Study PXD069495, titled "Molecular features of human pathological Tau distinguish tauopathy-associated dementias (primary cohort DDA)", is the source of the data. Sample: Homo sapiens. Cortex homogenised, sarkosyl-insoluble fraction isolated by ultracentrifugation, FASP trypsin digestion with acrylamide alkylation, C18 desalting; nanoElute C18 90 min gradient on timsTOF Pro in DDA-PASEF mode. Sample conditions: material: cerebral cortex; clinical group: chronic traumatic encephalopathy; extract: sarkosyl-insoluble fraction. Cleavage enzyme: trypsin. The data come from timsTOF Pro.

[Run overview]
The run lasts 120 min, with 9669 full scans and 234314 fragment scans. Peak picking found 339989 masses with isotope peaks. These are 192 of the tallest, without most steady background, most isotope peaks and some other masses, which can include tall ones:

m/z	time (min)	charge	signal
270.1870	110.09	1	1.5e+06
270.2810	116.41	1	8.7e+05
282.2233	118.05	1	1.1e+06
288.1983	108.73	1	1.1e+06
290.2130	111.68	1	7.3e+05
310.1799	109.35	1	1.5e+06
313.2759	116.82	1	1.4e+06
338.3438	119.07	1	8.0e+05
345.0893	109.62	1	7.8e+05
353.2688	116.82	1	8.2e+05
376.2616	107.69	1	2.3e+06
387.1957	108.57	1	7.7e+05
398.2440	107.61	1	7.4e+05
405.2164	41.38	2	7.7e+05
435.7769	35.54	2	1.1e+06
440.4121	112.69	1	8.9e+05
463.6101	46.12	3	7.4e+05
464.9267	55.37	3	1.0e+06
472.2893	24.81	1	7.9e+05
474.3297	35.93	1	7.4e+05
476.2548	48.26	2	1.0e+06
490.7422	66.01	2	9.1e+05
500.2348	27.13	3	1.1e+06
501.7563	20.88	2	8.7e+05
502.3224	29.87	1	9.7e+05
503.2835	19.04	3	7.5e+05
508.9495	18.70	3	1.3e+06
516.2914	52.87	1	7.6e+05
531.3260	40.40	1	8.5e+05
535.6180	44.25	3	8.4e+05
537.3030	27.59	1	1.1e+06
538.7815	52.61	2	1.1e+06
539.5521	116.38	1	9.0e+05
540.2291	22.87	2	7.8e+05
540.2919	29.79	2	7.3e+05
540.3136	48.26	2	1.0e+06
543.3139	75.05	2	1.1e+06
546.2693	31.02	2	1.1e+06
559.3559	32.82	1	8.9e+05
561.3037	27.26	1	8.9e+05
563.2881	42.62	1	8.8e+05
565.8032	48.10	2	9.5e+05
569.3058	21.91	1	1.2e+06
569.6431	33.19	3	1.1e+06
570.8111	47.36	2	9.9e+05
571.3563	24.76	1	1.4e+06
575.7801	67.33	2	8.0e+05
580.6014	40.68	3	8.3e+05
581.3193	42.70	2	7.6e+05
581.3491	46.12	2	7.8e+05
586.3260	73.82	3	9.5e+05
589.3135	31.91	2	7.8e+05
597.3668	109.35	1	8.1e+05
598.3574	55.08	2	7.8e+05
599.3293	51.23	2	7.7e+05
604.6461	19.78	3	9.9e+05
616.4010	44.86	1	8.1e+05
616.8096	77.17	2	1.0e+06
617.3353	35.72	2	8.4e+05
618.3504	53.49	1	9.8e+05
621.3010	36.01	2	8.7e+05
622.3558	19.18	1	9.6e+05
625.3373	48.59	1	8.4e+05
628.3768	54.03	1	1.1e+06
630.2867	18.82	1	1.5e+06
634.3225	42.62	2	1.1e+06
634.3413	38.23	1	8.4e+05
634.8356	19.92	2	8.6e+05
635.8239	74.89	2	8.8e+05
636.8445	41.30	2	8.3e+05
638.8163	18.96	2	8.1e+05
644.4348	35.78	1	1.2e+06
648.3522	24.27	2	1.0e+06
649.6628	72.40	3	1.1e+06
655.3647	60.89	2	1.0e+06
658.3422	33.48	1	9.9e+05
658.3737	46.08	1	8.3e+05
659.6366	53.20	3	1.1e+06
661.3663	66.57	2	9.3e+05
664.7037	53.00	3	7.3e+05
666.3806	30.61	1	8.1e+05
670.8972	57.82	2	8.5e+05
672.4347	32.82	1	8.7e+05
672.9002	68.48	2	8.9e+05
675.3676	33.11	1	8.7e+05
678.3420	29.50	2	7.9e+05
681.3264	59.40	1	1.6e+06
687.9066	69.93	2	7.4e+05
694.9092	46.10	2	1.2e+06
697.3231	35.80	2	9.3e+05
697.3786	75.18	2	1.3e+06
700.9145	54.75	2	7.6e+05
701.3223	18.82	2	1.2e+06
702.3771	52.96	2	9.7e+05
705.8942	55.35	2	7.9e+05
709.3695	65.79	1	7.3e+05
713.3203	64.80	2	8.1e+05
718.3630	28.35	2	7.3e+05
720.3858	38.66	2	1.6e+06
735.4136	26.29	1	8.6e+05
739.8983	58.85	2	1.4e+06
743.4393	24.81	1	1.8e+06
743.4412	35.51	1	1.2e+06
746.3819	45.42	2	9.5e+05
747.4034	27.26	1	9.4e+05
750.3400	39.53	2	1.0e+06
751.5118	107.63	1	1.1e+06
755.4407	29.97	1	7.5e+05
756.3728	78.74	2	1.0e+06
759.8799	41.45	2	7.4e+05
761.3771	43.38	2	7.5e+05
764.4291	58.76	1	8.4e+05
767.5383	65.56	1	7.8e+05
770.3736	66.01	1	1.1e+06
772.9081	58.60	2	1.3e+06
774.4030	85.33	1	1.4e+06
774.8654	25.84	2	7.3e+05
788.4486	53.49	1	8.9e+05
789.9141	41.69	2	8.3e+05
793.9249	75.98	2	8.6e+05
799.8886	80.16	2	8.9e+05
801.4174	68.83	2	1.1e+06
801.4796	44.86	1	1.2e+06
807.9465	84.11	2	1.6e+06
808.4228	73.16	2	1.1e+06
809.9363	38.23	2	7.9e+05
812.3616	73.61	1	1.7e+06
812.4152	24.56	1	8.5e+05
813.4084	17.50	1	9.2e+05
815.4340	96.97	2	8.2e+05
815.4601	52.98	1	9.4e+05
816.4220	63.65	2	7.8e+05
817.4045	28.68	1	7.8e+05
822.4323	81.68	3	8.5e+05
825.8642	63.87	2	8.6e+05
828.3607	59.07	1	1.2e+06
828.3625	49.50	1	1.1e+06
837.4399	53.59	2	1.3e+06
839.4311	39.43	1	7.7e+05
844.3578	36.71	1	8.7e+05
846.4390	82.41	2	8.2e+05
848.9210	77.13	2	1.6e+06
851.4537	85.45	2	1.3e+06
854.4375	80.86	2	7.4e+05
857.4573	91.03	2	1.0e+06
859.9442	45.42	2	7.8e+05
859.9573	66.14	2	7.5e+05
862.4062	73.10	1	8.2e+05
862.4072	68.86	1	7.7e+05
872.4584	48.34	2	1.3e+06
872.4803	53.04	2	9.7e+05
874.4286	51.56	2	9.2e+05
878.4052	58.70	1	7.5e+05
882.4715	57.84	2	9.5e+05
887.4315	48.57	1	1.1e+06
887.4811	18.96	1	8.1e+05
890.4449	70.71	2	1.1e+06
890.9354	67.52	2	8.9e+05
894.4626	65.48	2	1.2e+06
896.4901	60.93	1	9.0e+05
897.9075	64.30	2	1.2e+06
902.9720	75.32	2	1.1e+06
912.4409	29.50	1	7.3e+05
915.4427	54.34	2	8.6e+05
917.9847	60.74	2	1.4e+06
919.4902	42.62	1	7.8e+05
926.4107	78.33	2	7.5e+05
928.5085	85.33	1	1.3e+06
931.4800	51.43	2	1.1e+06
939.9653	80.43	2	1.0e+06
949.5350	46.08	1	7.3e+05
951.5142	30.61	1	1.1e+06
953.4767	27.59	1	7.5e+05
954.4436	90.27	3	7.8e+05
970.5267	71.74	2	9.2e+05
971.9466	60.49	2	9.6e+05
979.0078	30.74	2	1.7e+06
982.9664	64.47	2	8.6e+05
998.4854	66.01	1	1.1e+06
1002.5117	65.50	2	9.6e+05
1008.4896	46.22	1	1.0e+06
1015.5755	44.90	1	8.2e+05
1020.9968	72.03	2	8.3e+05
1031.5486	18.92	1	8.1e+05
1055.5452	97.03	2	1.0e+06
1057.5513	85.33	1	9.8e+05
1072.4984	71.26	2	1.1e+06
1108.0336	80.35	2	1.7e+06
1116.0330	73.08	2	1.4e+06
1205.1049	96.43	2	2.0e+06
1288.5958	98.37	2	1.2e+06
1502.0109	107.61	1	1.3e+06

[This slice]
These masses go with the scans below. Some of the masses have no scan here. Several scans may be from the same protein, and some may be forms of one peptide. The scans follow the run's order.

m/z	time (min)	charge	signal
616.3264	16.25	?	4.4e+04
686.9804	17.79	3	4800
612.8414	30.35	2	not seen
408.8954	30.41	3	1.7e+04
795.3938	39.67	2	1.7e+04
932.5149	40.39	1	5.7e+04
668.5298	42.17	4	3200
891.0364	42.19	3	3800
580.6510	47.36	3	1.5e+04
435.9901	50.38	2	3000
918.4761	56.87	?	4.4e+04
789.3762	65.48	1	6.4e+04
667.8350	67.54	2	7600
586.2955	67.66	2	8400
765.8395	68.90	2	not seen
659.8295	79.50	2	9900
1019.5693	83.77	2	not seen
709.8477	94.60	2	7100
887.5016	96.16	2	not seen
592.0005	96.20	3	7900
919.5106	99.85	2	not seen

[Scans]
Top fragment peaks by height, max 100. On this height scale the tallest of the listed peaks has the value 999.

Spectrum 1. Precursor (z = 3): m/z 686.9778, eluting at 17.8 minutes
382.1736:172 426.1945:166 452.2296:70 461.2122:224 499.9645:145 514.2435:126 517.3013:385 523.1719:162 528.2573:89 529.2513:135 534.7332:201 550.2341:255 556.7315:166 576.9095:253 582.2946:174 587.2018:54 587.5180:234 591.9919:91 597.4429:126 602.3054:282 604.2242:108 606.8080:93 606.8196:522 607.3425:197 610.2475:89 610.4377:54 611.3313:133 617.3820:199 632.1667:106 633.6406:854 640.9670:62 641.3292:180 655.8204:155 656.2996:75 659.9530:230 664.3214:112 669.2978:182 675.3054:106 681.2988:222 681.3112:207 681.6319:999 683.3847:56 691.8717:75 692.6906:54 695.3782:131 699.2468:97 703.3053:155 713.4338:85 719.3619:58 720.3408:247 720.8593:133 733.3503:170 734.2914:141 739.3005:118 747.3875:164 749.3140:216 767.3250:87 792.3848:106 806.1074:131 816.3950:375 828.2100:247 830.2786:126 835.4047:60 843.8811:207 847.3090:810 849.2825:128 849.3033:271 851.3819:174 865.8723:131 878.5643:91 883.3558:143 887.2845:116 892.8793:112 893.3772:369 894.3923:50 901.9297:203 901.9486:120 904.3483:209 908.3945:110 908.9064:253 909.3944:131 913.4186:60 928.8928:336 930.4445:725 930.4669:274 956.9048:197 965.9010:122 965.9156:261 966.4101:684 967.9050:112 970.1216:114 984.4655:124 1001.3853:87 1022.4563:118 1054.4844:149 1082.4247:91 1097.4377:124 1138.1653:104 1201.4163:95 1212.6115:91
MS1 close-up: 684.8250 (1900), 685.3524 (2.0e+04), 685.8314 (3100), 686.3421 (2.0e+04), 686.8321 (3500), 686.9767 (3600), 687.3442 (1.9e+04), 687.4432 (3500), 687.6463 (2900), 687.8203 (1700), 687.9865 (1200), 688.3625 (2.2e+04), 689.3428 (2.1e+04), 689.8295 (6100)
Possible peptides:
1) KDEDDEN[Deamidated]GPKPNSDLEAGK [confident, 98%]
Source protein: Sodium channel protein type 2 subunit alpha (SCN2A, Q99250)
Matched peaks: {"y5": 517.3013, "y7": 719.3619, "y9": 930.4445, "y12": 1212.6115, "y12(2+)": 606.8196, "y13(2+)": 664.3214, "y16(2+)": 843.8811, "y17(2+)": 908.3945, "y18(2+)": 965.9156, "b7": 847.3090, "b9": 1001.3853, "b16(2+)": 892.8793, "b18(2+)": 956.9048, "y9-NH3": 913.4186, "y13-NH3(2+)": 655.8204, "y14-NH3(2+)": 720.3408, "b7-NH3": 830.2786, "b8-NH3": 887.2845, "b10-NH3(2+)": 556.7315, "parent-NH3(3+)": 681.2988}

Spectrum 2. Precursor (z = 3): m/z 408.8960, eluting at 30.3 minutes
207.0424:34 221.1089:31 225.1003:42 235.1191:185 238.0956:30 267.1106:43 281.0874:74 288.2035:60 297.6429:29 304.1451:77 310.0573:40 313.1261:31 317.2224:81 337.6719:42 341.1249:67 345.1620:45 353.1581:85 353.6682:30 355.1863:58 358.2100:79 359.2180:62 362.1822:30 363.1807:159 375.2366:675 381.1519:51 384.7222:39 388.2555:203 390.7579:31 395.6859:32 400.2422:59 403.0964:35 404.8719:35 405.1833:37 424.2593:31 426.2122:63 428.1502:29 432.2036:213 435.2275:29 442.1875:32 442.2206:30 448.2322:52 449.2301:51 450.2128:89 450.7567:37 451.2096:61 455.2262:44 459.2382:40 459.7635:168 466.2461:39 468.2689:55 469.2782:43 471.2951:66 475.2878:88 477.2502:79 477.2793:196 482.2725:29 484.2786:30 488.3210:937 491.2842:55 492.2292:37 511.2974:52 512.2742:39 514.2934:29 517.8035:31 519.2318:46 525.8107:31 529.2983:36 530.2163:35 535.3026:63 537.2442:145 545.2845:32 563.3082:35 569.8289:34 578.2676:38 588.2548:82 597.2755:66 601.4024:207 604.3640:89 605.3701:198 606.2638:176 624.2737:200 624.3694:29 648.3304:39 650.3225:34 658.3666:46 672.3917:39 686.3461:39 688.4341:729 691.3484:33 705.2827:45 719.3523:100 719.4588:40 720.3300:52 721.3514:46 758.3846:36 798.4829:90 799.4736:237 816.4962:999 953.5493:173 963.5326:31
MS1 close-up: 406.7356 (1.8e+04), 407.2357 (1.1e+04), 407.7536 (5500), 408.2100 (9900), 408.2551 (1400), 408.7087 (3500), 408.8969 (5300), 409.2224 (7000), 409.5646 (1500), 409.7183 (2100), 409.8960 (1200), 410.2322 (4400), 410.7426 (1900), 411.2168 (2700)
Possible peptides:
1) SSPHQSLLSIR [confident, 99%]
Source protein: Sodium channel protein type 2 subunit alpha (SCN2A, Q99250) (or a close relative)
Matched peaks: {"y2": 288.2035, "y3": 375.2366, "y4": 488.3210, "y5": 601.4024, "y6": 688.4341, "y7": 816.4962, "y8": 953.5493, "y8(2+)": 477.2793, "y9(2+)": 525.8107, "b5": 537.2442, "b6": 624.2737, "y3-NH3": 358.2100, "y4-NH3": 471.2951, "y7-H2O": 798.4829, "y7-NH3": 799.4736, "y7-NH3(2+)": 400.2422, "y8-H2O(2+)": 468.2689, "b5-H2O": 519.2318, "b6-H2O": 606.2638, "b7-H2O": 719.3523, "b7-NH3": 720.3300, "int(PH)": 235.1191, "int(HQS)": 353.1581, "int(PHQ)": 363.1807, "int(SPHQ)": 450.2128}

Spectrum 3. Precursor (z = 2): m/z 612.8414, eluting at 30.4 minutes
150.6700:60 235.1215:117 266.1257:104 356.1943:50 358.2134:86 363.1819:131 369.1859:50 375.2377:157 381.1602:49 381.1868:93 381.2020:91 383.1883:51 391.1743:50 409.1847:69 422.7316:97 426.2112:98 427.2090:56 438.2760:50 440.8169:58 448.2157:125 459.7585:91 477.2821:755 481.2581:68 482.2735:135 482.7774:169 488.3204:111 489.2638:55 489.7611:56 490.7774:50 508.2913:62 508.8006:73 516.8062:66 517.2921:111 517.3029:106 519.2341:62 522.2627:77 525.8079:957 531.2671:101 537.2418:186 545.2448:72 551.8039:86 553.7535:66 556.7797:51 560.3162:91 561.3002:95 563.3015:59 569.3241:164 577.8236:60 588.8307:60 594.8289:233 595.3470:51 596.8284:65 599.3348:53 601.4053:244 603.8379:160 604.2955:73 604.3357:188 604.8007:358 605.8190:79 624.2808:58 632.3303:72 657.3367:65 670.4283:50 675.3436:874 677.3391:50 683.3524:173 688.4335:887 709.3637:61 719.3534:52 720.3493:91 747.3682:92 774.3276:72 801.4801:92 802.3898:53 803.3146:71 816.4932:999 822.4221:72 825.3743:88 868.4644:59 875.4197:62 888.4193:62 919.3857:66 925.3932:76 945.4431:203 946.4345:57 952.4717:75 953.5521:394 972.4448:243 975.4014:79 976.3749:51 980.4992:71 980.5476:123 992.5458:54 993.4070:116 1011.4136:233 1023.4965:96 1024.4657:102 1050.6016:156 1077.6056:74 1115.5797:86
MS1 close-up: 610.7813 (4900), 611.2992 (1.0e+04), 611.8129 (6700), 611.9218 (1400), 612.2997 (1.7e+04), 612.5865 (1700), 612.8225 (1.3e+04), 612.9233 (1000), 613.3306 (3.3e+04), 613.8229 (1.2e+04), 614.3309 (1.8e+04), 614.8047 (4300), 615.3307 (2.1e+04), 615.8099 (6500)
The same neutral mass as scan 2, at another charge and at about the same time. The peaks in common include that scan's y3, y4, y5, y6, y7, y8, y8(2+) and y9(2+).
Possible peptides:
1) SSPHQSLLSIR [confident, 99%]
Source protein: Sodium channel protein type 2 subunit alpha (SCN2A, Q99250) (or a close relative)
Matched peaks: {"y3": 375.2377, "y4": 488.3204, "y5": 601.4053, "y6": 688.4335, "y7": 816.4932, "y8": 953.5521, "y8(2+)": 477.2821, "y9": 1050.6016, "y9(2+)": 525.8079, "y10(2+)": 569.3241, "b4": 409.1847, "b5": 537.2418, "b6": 624.2808, "b7(2+)": 369.1859, "y3-NH3": 358.2134, "y6-H2O": 670.4283, "y9-H2O(2+)": 516.8062, "y9-NH3(2+)": 517.2921, "y10-H2O(2+)": 560.3162, "b4-H2O": 391.1743, "b5-H2O": 519.2341, "b7-H2O": 719.3534, "a4": 381.1868, "parent-H2O(2+)": 603.8379, "parent-NH3(2+)": 604.3357, "int(PH)": 235.1215, "int(HQ)": 266.1257}

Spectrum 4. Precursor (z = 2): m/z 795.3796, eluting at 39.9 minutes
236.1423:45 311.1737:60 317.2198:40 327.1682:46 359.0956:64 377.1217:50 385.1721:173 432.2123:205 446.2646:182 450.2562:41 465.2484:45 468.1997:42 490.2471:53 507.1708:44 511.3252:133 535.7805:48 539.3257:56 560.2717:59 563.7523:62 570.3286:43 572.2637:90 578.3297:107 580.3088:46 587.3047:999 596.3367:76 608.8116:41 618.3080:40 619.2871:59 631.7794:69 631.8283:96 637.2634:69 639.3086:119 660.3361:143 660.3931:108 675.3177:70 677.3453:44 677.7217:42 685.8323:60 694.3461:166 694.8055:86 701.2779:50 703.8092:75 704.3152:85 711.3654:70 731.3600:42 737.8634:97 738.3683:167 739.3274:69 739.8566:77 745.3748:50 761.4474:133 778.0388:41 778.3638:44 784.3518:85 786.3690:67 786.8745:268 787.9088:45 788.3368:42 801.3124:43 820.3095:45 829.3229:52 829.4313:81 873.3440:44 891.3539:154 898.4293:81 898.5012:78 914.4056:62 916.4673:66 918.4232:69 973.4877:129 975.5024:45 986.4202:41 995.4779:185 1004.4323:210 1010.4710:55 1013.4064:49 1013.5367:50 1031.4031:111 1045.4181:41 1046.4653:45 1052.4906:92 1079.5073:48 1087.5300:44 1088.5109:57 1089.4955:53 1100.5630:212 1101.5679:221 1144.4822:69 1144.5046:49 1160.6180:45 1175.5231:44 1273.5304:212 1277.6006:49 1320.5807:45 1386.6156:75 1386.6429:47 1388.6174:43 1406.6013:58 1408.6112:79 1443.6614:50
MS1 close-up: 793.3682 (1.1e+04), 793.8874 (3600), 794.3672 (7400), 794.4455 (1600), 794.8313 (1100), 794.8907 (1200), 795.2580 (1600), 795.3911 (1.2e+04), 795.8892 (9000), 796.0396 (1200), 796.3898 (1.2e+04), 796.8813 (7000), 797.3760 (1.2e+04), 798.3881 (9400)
Possible peptides:
1) DSC[Propionamide]ISN[Deamidated]HTTIEIGK [confident, 99%]
Source protein: Sodium channel protein type 2 subunit alpha (SCN2A, Q99250)
Matched peaks: {"y3": 317.2198, "y4": 446.2646, "y6": 660.3931, "y7": 761.4474, "y8": 898.5012, "y9": 1013.5367, "y10": 1100.5630, "y12(2+)": 694.3461, "y13(2+)": 737.8634, "b7": 829.3229, "b9": 1031.4031, "b10": 1144.5046, "b11": 1273.5304, "b11(2+)": 637.2634, "b12": 1386.6156, "b13": 1443.6614, "y12-NH3(2+)": 685.8323, "b3-H2O": 359.0956, "b9-H2O": 1013.4064, "b10-H2O(2+)": 563.7523, "parent-H2O(2+)": 786.3690, "parent-NH3(2+)": 786.8745, "y13(2+) iso1": 738.3683, "y10 iso1": 1101.5679}

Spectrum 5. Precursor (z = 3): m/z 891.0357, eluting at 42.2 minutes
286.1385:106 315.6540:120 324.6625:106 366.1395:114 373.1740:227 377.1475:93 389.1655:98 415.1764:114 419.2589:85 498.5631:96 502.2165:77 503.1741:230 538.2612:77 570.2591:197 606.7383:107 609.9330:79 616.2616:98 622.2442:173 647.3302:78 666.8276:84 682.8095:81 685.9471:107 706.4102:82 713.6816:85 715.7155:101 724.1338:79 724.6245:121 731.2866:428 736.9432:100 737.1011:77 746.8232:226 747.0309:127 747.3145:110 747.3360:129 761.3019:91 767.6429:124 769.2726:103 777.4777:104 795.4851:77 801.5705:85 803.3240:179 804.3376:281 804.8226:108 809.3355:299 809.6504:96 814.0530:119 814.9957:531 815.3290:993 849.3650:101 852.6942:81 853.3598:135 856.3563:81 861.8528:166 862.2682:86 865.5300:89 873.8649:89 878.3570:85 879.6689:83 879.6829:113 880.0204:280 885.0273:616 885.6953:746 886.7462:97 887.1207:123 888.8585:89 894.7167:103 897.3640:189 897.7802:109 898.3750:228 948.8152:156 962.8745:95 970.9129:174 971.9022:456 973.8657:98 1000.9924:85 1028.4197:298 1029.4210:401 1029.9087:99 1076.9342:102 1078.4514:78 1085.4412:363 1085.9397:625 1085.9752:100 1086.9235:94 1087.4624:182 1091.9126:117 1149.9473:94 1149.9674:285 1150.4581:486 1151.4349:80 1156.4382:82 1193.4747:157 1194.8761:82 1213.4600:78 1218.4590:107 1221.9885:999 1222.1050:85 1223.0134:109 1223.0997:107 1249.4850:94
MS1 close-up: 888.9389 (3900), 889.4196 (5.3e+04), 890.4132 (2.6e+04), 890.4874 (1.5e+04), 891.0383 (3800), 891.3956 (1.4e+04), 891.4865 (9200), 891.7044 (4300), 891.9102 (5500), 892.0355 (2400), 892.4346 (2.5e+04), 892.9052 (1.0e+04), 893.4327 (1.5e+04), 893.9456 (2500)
Possible peptides:
1) DIGSENDFADDEHSTFEDNDSRR [confident, 99%]
Source protein: Sodium channel protein type 2 subunit alpha (SCN2A, Q99250)
Matched peaks: {"y5": 647.3302, "y9(2+)": 570.2591, "y12(2+)": 746.8232, "y13(2+)": 804.3376, "y14(2+)": 861.8528, "y15(2+)": 897.3640, "y16(2+)": 970.9129, "y17(2+)": 1028.4197, "y18(2+)": 1085.4412, "y19(2+)": 1149.9674, "y20(2+)": 1193.4747, "y21(2+)": 1221.9885, "y21(3+)": 814.9957, "y22(3+)": 852.6942, "b3": 286.1385, "b4": 373.1740, "b5": 502.2165, "b6": 616.2616, "b7": 731.2866, "b8": 878.3570, "y5-NH3(2+)": 315.6540, "y15-NH3(2+)": 888.8585, "y18-NH3(2+)": 1076.9342, "y21-NH3(2+)": 1213.4600, "parent-H2O(3+)": 885.0273, "int(NDF)": 377.1475, "y21(3+) iso1": 815.3290, "y18(2+) iso1": 1085.9397}

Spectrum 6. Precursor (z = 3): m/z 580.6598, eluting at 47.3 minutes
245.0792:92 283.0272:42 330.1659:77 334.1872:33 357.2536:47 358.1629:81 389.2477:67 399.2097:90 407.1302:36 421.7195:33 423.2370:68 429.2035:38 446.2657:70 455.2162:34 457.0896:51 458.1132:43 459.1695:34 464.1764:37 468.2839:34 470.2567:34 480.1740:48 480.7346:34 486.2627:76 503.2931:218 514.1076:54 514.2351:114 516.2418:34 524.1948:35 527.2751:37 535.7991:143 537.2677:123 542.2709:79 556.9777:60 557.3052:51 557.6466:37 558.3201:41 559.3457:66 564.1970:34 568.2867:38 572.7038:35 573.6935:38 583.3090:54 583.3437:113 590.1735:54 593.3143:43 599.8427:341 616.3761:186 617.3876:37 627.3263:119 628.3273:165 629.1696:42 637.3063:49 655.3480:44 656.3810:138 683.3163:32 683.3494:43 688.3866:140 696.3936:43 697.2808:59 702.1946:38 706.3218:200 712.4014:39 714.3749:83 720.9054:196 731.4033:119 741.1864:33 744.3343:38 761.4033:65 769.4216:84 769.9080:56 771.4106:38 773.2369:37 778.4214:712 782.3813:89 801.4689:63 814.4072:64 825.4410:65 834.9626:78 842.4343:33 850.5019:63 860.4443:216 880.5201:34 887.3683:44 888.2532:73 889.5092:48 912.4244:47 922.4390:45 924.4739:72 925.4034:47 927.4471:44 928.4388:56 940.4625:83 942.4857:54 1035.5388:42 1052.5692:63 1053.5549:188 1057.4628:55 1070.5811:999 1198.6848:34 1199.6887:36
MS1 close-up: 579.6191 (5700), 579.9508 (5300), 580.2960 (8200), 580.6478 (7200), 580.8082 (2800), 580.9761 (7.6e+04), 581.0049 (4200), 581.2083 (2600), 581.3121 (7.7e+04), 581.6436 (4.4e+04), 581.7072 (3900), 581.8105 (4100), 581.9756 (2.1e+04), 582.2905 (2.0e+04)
Possible peptides:
1) ALDEIKPLEDLNNKK [confident, 99%]
Source protein: Sodium channel protein type 2 subunit alpha (SCN2A, Q99250)
Matched peaks: {"y3": 389.2477, "y4": 503.2931, "y5": 616.3761, "y6": 731.4033, "y7": 860.4443, "y9": 1070.5811, "y9(2+)": 535.7991, "y10": 1198.6848, "y10(2+)": 599.8427, "y11(2+)": 656.3810, "y12(2+)": 720.9054, "y13(2+)": 778.4214, "y14(2+)": 834.9626, "y14(3+)": 556.9777, "b4": 429.2035, "b8": 880.5201, "y4-NH3": 486.2627, "y6-NH3": 714.3749, "y7-H2O": 842.4343, "y7-H2O(2+)": 421.7195, "y9-H2O": 1052.5692, "y9-NH3": 1053.5549, "y9-NH3(2+)": 527.2751, "y12-NH3(2+)": 712.4014, "y13-H2O(2+)": 769.4216, "y13-NH3(2+)": 769.9080, "int(LDE)": 358.1629, "int(PLED)": 455.2162, "int(EIKP)": 468.2839, "y10 iso1": 1199.6887}
Further peaks fit a co-eluting peptide: VSHVSTGGGASLELLEGK (3+), giving b4 423.2370, y5 559.3457, y6 688.3866, b9 782.3813, y7 801.4689

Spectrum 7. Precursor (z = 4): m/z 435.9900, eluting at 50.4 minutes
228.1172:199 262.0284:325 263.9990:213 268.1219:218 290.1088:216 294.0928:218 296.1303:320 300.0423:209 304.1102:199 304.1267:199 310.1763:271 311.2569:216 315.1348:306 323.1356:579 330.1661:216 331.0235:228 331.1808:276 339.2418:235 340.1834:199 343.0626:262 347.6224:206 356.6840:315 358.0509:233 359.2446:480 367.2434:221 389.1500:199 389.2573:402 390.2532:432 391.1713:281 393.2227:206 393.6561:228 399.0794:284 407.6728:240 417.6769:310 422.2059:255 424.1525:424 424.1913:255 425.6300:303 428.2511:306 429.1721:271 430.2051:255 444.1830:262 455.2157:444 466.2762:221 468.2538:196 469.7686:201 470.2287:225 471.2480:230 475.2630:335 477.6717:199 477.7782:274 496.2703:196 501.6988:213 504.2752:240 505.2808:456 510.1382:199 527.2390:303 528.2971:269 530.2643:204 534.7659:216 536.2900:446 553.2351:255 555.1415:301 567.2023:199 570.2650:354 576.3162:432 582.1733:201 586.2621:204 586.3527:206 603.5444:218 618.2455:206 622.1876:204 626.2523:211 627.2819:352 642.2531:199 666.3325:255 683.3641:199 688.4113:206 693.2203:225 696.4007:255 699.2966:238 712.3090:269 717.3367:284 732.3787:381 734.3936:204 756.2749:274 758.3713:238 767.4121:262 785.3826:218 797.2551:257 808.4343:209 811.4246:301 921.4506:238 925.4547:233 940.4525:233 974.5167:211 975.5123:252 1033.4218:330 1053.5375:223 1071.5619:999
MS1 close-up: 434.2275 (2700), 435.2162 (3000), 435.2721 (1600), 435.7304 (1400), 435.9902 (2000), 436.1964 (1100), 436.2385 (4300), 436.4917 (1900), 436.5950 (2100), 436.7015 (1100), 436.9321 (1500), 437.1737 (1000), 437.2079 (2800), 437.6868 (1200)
Possible peptides: not identified

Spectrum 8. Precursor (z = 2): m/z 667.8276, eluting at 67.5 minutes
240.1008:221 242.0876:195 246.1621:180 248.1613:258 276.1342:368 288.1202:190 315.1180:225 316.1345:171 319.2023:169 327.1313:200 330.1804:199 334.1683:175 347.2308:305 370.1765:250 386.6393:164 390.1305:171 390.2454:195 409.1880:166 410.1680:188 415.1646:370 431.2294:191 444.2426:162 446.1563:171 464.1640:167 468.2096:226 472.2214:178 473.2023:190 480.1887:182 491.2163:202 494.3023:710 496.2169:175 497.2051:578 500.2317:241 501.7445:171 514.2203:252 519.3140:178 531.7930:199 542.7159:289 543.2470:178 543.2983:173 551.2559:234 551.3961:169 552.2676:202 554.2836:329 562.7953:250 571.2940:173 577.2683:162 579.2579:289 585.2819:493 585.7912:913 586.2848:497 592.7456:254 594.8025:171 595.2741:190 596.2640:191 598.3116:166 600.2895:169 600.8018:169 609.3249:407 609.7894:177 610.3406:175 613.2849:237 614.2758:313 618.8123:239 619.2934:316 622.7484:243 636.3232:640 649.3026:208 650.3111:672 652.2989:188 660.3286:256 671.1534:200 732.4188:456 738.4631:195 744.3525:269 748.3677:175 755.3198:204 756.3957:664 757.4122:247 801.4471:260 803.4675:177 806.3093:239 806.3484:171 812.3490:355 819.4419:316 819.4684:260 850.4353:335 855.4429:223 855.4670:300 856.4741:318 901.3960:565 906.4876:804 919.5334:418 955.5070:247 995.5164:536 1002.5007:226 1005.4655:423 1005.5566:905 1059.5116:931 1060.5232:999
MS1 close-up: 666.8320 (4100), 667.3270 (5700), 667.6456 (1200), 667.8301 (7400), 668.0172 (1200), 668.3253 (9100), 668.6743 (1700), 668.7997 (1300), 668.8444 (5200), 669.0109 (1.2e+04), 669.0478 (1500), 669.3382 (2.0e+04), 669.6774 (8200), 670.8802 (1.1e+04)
Possible peptides:
1) FQGM[Oxidation]VFDFVTK [confident, 99%]
Source protein: Sodium channel protein type 2 subunit alpha (SCN2A, Q99250)
Matched peaks: {"y2": 248.1613, "y3": 347.2308, "y4": 494.3023, "y5": 609.3249, "y6": 756.3957, "y7": 855.4670, "y8": 1002.5007, "y8(2+)": 501.7445, "y9": 1059.5116, "b2": 276.1342, "b4": 480.1887, "b5": 579.2579, "y9-CH4SO": 995.5164, "y10-H2O(2+)": 585.2819, "b3-NH3": 316.1345, "y7 iso1": 856.4741, "y9 iso1": 1060.5232}

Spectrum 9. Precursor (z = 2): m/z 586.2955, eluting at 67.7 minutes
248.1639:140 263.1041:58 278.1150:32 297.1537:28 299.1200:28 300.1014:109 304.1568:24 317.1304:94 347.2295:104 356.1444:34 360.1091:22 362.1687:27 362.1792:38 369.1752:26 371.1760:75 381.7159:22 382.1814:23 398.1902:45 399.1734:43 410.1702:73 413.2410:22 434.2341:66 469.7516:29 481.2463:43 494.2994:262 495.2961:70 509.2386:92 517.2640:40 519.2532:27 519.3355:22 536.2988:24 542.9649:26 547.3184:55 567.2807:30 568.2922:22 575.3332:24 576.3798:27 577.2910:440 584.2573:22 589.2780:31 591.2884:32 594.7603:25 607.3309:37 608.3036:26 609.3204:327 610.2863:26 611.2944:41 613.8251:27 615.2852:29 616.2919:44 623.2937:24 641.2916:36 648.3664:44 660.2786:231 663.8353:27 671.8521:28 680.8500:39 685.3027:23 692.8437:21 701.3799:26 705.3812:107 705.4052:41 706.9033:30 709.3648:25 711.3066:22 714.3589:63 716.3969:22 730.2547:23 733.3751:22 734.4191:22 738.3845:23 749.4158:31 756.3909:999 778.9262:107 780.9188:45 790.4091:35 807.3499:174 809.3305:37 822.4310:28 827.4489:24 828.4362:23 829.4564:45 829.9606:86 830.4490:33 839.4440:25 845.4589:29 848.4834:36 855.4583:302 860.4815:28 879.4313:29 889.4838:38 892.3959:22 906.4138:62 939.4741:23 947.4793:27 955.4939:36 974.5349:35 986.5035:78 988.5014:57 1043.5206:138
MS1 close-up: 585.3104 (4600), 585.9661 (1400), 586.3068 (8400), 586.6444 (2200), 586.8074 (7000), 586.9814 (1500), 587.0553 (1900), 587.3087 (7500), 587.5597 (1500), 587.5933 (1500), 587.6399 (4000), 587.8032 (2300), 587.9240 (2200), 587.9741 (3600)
Relative to scan 8, this peptide measures about 163.06 Da lighter. Recurring here: that scan's y2, y3, y4, y5, y6 and y7. Moved by the same mass: scan 8's b4 to 317.1304 (b3 here).
Possible peptides:
1) QGMVFDFVTK [confident, 99%]
Source protein: Sodium channel protein type 2 subunit alpha (SCN2A, Q99250)
Matched peaks: {"y2": 248.1639, "y3": 347.2295, "y4": 494.2994, "y5": 609.3204, "y6": 756.3909, "y7": 855.4583, "y8": 986.5035, "y9": 1043.5206, "b3": 317.1304, "y6-H2O": 738.3845, "b3-H2O": 299.1200, "b3-NH3": 300.1014, "b4-H2O": 398.1902, "b4-NH3": 399.1734, "b6-H2O": 660.2786, "b7-H2O": 807.3499, "b8-H2O": 906.4138, "parent-H2O(2+)": 577.2910, "int(FD)": 263.1041, "int(VFD)": 362.1687, "int(FDF)": 410.1702, "int(VFDF)": 509.2386}

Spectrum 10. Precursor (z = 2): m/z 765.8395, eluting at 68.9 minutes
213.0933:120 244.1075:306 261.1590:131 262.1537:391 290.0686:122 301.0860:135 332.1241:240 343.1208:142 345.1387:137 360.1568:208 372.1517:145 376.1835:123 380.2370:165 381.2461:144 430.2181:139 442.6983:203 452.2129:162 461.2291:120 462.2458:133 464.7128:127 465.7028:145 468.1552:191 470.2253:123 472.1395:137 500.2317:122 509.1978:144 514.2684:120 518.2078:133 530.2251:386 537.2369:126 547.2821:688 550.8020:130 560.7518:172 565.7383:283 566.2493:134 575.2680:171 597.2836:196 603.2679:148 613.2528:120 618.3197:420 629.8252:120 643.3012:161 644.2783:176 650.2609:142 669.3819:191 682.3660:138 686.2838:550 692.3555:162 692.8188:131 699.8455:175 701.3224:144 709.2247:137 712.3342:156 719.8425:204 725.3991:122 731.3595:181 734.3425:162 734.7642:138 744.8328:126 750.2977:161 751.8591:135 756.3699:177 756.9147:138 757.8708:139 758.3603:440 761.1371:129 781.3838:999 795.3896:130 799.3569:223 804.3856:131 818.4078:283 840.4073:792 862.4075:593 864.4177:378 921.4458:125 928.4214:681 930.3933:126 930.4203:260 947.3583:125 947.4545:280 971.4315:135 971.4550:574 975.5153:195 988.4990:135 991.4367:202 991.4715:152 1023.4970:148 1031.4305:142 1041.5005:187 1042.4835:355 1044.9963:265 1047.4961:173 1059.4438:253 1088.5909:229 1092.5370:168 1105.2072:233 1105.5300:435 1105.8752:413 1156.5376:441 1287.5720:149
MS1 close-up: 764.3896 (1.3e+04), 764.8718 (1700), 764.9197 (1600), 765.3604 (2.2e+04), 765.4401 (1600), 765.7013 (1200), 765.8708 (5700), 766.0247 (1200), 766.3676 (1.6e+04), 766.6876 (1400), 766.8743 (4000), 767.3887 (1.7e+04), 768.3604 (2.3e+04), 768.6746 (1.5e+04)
Possible peptides:
1) GWMDIM[Oxidation]YAAVDSR [confident, 99%]
Source protein: Sodium channel protein type 2 subunit alpha (SCN2A, Q99250) (or a close relative)
Matched peaks: {"y2": 262.1537, "y5": 547.2821, "y6": 618.3197, "y7": 781.3838, "y8": 928.4214, "y8(2+)": 464.7128, "y9": 1041.5005, "y10": 1156.5376, "y11": 1287.5720, "y11(2+)": 644.2783, "b2": 244.1075, "b5": 603.2679, "b6": 750.2977, "y3-NH3": 360.1568, "y8-CH4SO": 864.4177, "y9-H2O": 1023.4970, "y10-CH4SO": 1092.5370, "b9-CH4SO": 991.4367, "a5": 575.2680}

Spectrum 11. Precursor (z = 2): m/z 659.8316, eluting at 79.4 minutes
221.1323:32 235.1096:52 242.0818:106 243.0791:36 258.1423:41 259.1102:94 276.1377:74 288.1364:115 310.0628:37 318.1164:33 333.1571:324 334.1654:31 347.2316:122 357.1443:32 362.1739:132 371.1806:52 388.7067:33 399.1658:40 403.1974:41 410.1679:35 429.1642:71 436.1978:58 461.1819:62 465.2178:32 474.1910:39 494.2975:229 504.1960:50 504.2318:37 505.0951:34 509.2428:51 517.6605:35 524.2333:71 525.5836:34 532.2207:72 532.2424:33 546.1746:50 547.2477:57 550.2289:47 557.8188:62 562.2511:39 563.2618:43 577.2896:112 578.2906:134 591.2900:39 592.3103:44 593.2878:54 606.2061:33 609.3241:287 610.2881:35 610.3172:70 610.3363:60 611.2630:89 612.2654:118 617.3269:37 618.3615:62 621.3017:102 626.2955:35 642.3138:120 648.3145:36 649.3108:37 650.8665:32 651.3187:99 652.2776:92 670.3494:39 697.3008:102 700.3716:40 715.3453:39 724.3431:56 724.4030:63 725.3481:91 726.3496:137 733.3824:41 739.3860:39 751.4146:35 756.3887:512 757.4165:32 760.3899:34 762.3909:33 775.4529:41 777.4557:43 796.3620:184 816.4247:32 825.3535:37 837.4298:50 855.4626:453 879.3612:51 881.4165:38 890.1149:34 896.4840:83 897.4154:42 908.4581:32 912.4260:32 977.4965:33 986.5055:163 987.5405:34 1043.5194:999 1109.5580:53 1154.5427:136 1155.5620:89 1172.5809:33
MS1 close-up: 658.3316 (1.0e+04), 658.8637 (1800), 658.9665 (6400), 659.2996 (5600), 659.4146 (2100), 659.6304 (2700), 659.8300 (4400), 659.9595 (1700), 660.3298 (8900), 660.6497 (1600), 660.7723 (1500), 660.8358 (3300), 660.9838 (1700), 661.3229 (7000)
Against scan 8, the neutral mass is about 15.99 Da lighter. The peaks in common include that scan's b2, y3, y4, y5, y6 and y7. Moved by the same mass: that scan's b5 to 563.2618, y8 to 986.5055, y9 to 1043.5194.
Possible peptides:
1) FQGMVFDFVTK [confident, 99%]
Source protein: Sodium channel protein type 2 subunit alpha (SCN2A, Q99250)
Matched peaks: {"y3": 347.2316, "y4": 494.2975, "y5": 609.3241, "y6": 756.3887, "y7": 855.4626, "y8": 986.5055, "y9": 1043.5194, "b2": 276.1377, "b3": 333.1571, "b5": 563.2618, "b7": 825.3535, "y10-H2O(2+)": 577.2896, "b2-NH3": 259.1102, "b10-H2O": 1154.5427, "parent-NH3(2+)": 651.3187, "int(GMV)": 288.1364, "int(VFD)": 362.1739, "int(FDF)": 410.1679, "int(VFDF)": 509.2428}
Further peaks fit a co-eluting peptide: MEDTEPFSAELLSAM[Oxidation]MR (3+), giving y4 524.2333, b5 606.2061, y5 611.2630, y6 724.3431, y7 837.4298

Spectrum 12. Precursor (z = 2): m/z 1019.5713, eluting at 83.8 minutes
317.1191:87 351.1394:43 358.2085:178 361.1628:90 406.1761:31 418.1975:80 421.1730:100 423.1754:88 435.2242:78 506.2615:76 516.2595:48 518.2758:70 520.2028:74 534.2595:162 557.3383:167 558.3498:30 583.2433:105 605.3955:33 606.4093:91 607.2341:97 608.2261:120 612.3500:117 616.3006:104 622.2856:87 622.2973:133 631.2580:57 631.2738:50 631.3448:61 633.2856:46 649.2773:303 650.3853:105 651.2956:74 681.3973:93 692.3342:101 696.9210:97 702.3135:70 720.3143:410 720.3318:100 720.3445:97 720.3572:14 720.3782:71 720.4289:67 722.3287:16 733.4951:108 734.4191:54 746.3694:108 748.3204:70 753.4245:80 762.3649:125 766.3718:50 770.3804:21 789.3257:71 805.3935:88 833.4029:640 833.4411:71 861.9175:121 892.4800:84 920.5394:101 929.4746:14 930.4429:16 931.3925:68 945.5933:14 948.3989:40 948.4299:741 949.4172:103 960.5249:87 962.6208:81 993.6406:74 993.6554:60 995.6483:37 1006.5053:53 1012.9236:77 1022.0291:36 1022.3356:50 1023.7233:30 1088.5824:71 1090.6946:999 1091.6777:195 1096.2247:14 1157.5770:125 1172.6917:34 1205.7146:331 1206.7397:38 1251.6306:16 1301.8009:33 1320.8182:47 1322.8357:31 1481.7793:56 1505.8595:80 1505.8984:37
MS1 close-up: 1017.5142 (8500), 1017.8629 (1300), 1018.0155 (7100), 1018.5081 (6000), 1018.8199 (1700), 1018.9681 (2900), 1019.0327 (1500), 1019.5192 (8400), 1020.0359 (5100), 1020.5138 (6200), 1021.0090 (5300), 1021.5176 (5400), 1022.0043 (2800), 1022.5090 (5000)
Possible peptides:
1) LSDFADALDPPLLIAKPNK [probable, 90%]
Source protein: Sodium channel protein type 2 subunit alpha (SCN2A, Q99250)
Matched peaks: {"y3": 358.2085, "y5": 557.3383, "y9": 993.6406, "y10": 1090.6946, "y11": 1205.7146, "b5": 534.2595, "b6": 649.2773, "b7": 720.3143, "b8": 833.4029, "b9": 948.4299, "b14": 1481.7793, "y12-NH3": 1301.8009, "b6-H2O": 631.2738, "b7-H2O": 702.3135, "a5": 506.2615, "int(SDFA)": 421.1730, "int(PPLLIA)": 605.3955}

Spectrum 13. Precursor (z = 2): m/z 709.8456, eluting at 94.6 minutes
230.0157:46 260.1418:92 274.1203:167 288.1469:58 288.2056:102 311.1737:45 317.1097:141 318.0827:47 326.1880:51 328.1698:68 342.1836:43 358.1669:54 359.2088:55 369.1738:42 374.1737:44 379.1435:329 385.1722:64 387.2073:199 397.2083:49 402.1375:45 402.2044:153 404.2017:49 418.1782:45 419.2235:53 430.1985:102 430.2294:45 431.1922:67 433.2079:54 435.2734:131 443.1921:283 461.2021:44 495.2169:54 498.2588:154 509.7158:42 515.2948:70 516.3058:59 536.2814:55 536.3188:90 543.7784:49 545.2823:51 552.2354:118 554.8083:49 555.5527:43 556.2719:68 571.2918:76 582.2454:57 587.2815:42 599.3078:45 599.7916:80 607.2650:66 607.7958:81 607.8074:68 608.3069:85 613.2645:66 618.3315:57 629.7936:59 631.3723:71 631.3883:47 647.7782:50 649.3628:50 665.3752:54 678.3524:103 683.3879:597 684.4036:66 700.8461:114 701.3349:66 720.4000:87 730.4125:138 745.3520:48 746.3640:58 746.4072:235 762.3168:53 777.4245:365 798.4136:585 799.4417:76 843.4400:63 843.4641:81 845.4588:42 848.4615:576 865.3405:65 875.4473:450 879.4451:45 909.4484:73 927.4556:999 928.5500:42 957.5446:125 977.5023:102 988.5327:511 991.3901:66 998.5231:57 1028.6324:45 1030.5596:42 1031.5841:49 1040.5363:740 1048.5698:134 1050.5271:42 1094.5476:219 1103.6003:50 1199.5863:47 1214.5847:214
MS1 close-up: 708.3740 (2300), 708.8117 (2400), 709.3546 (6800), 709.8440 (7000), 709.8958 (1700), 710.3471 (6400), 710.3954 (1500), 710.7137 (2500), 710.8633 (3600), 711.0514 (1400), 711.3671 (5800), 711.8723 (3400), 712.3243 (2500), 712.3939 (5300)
Possible peptides:
1) GFC[Propionamide]LEDFTFLR [confident, 99%]
Source protein: Sodium channel protein type 2 subunit alpha (SCN2A, Q99250) (or a close relative)
Matched peaks: {"y2": 288.2056, "y3": 435.2734, "y4": 536.3188, "y5": 683.3879, "y6": 798.4136, "y7": 927.4556, "y8": 1040.5363, "y9": 1214.5847, "y9(2+)": 607.7958, "b3": 379.1435, "y5-H2O": 665.3752, "y7-H2O": 909.4484, "parent-NH3(2+)": 701.3349}

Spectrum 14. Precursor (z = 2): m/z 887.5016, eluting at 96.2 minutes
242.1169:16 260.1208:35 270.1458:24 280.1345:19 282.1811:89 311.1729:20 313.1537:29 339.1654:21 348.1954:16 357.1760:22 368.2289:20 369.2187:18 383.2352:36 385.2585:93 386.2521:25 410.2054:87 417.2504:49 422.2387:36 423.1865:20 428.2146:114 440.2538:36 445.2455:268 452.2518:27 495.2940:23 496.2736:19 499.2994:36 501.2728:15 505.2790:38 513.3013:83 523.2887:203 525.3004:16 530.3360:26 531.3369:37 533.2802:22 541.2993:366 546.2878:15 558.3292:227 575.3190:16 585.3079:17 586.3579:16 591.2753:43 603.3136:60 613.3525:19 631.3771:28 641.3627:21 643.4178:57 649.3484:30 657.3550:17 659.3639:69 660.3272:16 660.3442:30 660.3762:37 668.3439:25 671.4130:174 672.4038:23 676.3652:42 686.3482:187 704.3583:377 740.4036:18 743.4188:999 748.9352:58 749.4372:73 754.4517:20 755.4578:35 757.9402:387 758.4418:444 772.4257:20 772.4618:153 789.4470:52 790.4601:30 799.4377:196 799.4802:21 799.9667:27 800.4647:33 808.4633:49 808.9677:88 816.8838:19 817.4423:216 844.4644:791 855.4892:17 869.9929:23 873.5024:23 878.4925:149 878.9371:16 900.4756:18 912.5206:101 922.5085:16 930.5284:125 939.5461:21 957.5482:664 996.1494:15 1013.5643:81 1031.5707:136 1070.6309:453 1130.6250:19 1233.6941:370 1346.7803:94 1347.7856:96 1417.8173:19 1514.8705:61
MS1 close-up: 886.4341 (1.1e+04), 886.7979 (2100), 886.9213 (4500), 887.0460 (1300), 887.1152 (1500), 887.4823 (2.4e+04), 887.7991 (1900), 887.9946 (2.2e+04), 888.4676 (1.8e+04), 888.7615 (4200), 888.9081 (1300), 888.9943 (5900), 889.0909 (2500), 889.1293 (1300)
Possible peptides:
1) SATPALYILTPFNPIR [confident, 99%]
Source protein: Sodium channel protein type 2 subunit alpha (SCN2A, Q99250)
Matched peaks: {"y3": 385.2585, "y4": 499.2994, "y6": 743.4188, "y7": 844.4644, "y8": 957.5482, "y9": 1070.6309, "y10": 1233.6941, "y11": 1346.7803, "y12": 1417.8173, "y13": 1514.8705, "y13(2+)": 757.9402, "y14(2+)": 808.4633, "b3": 260.1208, "b4": 357.1760, "b5": 428.2146, "b6": 541.2993, "b7": 704.3583, "b8": 817.4423, "b9": 930.5284, "b10": 1031.5707, "y3-NH3": 368.2289, "y8-H2O": 939.5461, "y13-H2O(2+)": 748.9352, "b3-H2O": 242.1169, "b4-H2O": 339.1654, "b5-H2O": 410.2054, "b6-H2O": 523.2887, "b7-H2O": 686.3482, "b8-H2O": 799.4377, "b9-H2O": 912.5206, "b10-H2O": 1013.5643, "a6": 513.3013, "a7": 676.3652, "a8": 789.4470, "parent-H2O(2+)": 878.4925, "int(ATP)": 270.1458, "int(PAL)": 282.1811, "int(PALY)": 445.2455, "int(PALYI)": 558.3292, "int(PALYIL)": 671.4130, "y13-H2O(2+) iso1": 749.4372, "y13(2+) iso1": 758.4418, "y14(2+) iso1": 808.9677, "y11 iso1": 1347.7856}

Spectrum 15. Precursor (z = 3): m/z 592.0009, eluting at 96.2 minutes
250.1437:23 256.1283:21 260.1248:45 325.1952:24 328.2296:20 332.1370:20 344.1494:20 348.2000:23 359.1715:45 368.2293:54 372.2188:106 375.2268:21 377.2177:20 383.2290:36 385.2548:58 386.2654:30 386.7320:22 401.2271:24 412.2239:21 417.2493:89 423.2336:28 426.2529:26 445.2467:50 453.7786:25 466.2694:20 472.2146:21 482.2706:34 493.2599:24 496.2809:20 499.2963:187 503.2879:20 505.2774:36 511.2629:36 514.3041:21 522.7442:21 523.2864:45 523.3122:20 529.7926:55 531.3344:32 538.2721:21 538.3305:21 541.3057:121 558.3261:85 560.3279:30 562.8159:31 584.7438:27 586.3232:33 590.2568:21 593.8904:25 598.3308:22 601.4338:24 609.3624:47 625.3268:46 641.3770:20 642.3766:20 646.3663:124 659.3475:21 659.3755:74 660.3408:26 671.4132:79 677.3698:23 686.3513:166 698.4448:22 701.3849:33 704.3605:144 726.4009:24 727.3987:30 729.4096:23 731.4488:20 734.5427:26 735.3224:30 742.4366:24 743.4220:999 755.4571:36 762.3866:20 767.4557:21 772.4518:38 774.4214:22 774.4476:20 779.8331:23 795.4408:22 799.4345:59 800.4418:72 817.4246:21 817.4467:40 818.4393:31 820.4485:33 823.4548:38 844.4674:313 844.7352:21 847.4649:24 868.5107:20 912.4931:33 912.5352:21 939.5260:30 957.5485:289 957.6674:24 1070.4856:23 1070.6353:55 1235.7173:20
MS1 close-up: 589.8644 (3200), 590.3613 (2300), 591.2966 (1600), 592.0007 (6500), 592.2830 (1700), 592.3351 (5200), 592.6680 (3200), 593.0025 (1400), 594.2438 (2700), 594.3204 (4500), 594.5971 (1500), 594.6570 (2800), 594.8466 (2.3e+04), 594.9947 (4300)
Same neutral mass as scan 14, in a different charge state and at about the same time. Shared peaks include scan 14's b7, b8, y3, y4, y6, y7, y8 and y9.
Possible peptides:
1) SATPALYILTPFNPIR [confident, 99%]
Source protein: Sodium channel protein type 2 subunit alpha (SCN2A, Q99250)
Matched peaks: {"y3": 385.2548, "y4": 499.2963, "y5": 646.3663, "y6": 743.4220, "y6(2+)": 372.2188, "y7": 844.4674, "y8": 957.5485, "y9": 1070.6353, "b3": 260.1248, "b6": 541.3057, "b7": 704.3605, "b8": 817.4467, "y3-NH3": 368.2293, "y4-NH3": 482.2706, "y6-NH3": 726.4009, "y8-H2O": 939.5260, "b6-H2O": 523.2864, "b7-H2O": 686.3513, "b8-H2O": 799.4345, "parent-NH3(3+)": 586.3232, "int(PFN)": 359.1715, "int(TPAL)": 383.2290, "int(PALY)": 445.2467, "int(PALYI)": 558.3261, "int(PALYIL)": 671.4132}

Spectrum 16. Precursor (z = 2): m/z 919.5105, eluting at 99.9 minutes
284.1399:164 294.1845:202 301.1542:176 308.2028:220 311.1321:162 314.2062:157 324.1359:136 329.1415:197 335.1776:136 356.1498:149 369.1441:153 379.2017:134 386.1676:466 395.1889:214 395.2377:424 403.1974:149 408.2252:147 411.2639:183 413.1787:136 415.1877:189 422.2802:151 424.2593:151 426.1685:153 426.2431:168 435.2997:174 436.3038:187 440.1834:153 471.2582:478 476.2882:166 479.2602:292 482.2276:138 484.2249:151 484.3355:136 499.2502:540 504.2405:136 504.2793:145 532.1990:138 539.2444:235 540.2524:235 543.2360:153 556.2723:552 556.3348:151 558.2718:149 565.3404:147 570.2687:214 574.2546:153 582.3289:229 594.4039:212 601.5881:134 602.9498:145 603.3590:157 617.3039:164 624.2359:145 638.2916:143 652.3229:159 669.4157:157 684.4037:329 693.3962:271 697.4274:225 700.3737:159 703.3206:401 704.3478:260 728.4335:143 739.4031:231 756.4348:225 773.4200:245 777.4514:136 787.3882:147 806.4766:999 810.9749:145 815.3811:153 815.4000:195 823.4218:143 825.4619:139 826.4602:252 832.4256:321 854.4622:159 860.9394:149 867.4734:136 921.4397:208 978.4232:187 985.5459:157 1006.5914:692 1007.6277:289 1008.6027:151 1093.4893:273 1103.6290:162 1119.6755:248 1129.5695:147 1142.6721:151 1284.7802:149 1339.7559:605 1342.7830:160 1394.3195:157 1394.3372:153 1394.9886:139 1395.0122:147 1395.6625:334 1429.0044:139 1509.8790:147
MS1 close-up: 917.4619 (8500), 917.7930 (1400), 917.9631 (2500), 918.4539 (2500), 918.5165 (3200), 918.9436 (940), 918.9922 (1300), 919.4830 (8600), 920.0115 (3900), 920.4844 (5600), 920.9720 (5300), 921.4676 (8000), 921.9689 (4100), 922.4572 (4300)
Possible peptides:
1) DNVGLGYLSLLQVATFK [confident, 98%]
Source protein: Sodium channel protein type 2 subunit alpha (SCN2A, Q99250) (or a close relative)
Matched peaks: {"y2": 294.1845, "y5": 565.3404, "y6": 693.3962, "y7": 806.4766, "y9": 1006.5914, "y10": 1119.6755, "y12": 1339.7559, "y14": 1509.8790, "b3": 329.1415, "b4": 386.1676, "b5": 499.2502, "b6": 556.2723, "b8": 832.4256, "b3-H2O": 311.1321, "b4-NH3": 369.1441, "b5-NH3": 482.2276, "b6-NH3": 539.2444, "b8-NH3": 815.4000, "a3": 301.1542, "a5": 471.2582, "int(LSL)": 314.2062}

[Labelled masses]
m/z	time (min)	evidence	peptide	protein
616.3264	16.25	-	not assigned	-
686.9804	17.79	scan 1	KDEDDEN[Deamidated]GPKPNSDLEAGK	SCN2A
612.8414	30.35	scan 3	SSPHQSLLSIR	SCN2A (or a close relative)
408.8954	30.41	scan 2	SSPHQSLLSIR	SCN2A (or a close relative)
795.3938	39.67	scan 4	DSC[Propionamide]ISN[Deamidated]HTTIEIGK	SCN2A
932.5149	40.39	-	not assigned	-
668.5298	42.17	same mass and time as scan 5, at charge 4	DIGSENDFADDEHSTFEDNDSRR	SCN2A
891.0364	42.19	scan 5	DIGSENDFADDEHSTFEDNDSRR	SCN2A
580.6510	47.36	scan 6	ALDEIKPLEDLNNKK	SCN2A
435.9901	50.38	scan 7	not assigned	-
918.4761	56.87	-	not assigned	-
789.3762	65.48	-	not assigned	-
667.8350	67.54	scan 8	FQGM[Oxidation]VFDFVTK	SCN2A
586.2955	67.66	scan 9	QGMVFDFVTK	SCN2A
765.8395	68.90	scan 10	GWMDIM[Oxidation]YAAVDSR	SCN2A (or a close relative)
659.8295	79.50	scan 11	FQGMVFDFVTK	SCN2A
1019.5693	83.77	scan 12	LSDFADALDPPLLIAKPNK	SCN2A
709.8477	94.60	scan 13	GFC[Propionamide]LEDFTFLR	SCN2A (or a close relative)
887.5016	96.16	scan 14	SATPALYILTPFNPIR	SCN2A
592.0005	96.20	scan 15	SATPALYILTPFNPIR	SCN2A
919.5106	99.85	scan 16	DNVGLGYLSLLQVATFK	SCN2A (or a close relative)

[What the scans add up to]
- Scans 1, 2, 3, 4, 5, 6, 8, 9, 10, 11, 12, 13, 14, 15 and 16: 12 peptides of Sodium channel protein type 2 subunit alpha (SCN2A, Q99250). These scans cover residues 42-60, 104-119, 178-188, 553-563, 586-608, 1035-1063, 1406-1435, 1520-1530 and 1818-1836 of its 2005 residues. 4 of the peptides could also come from a close relative.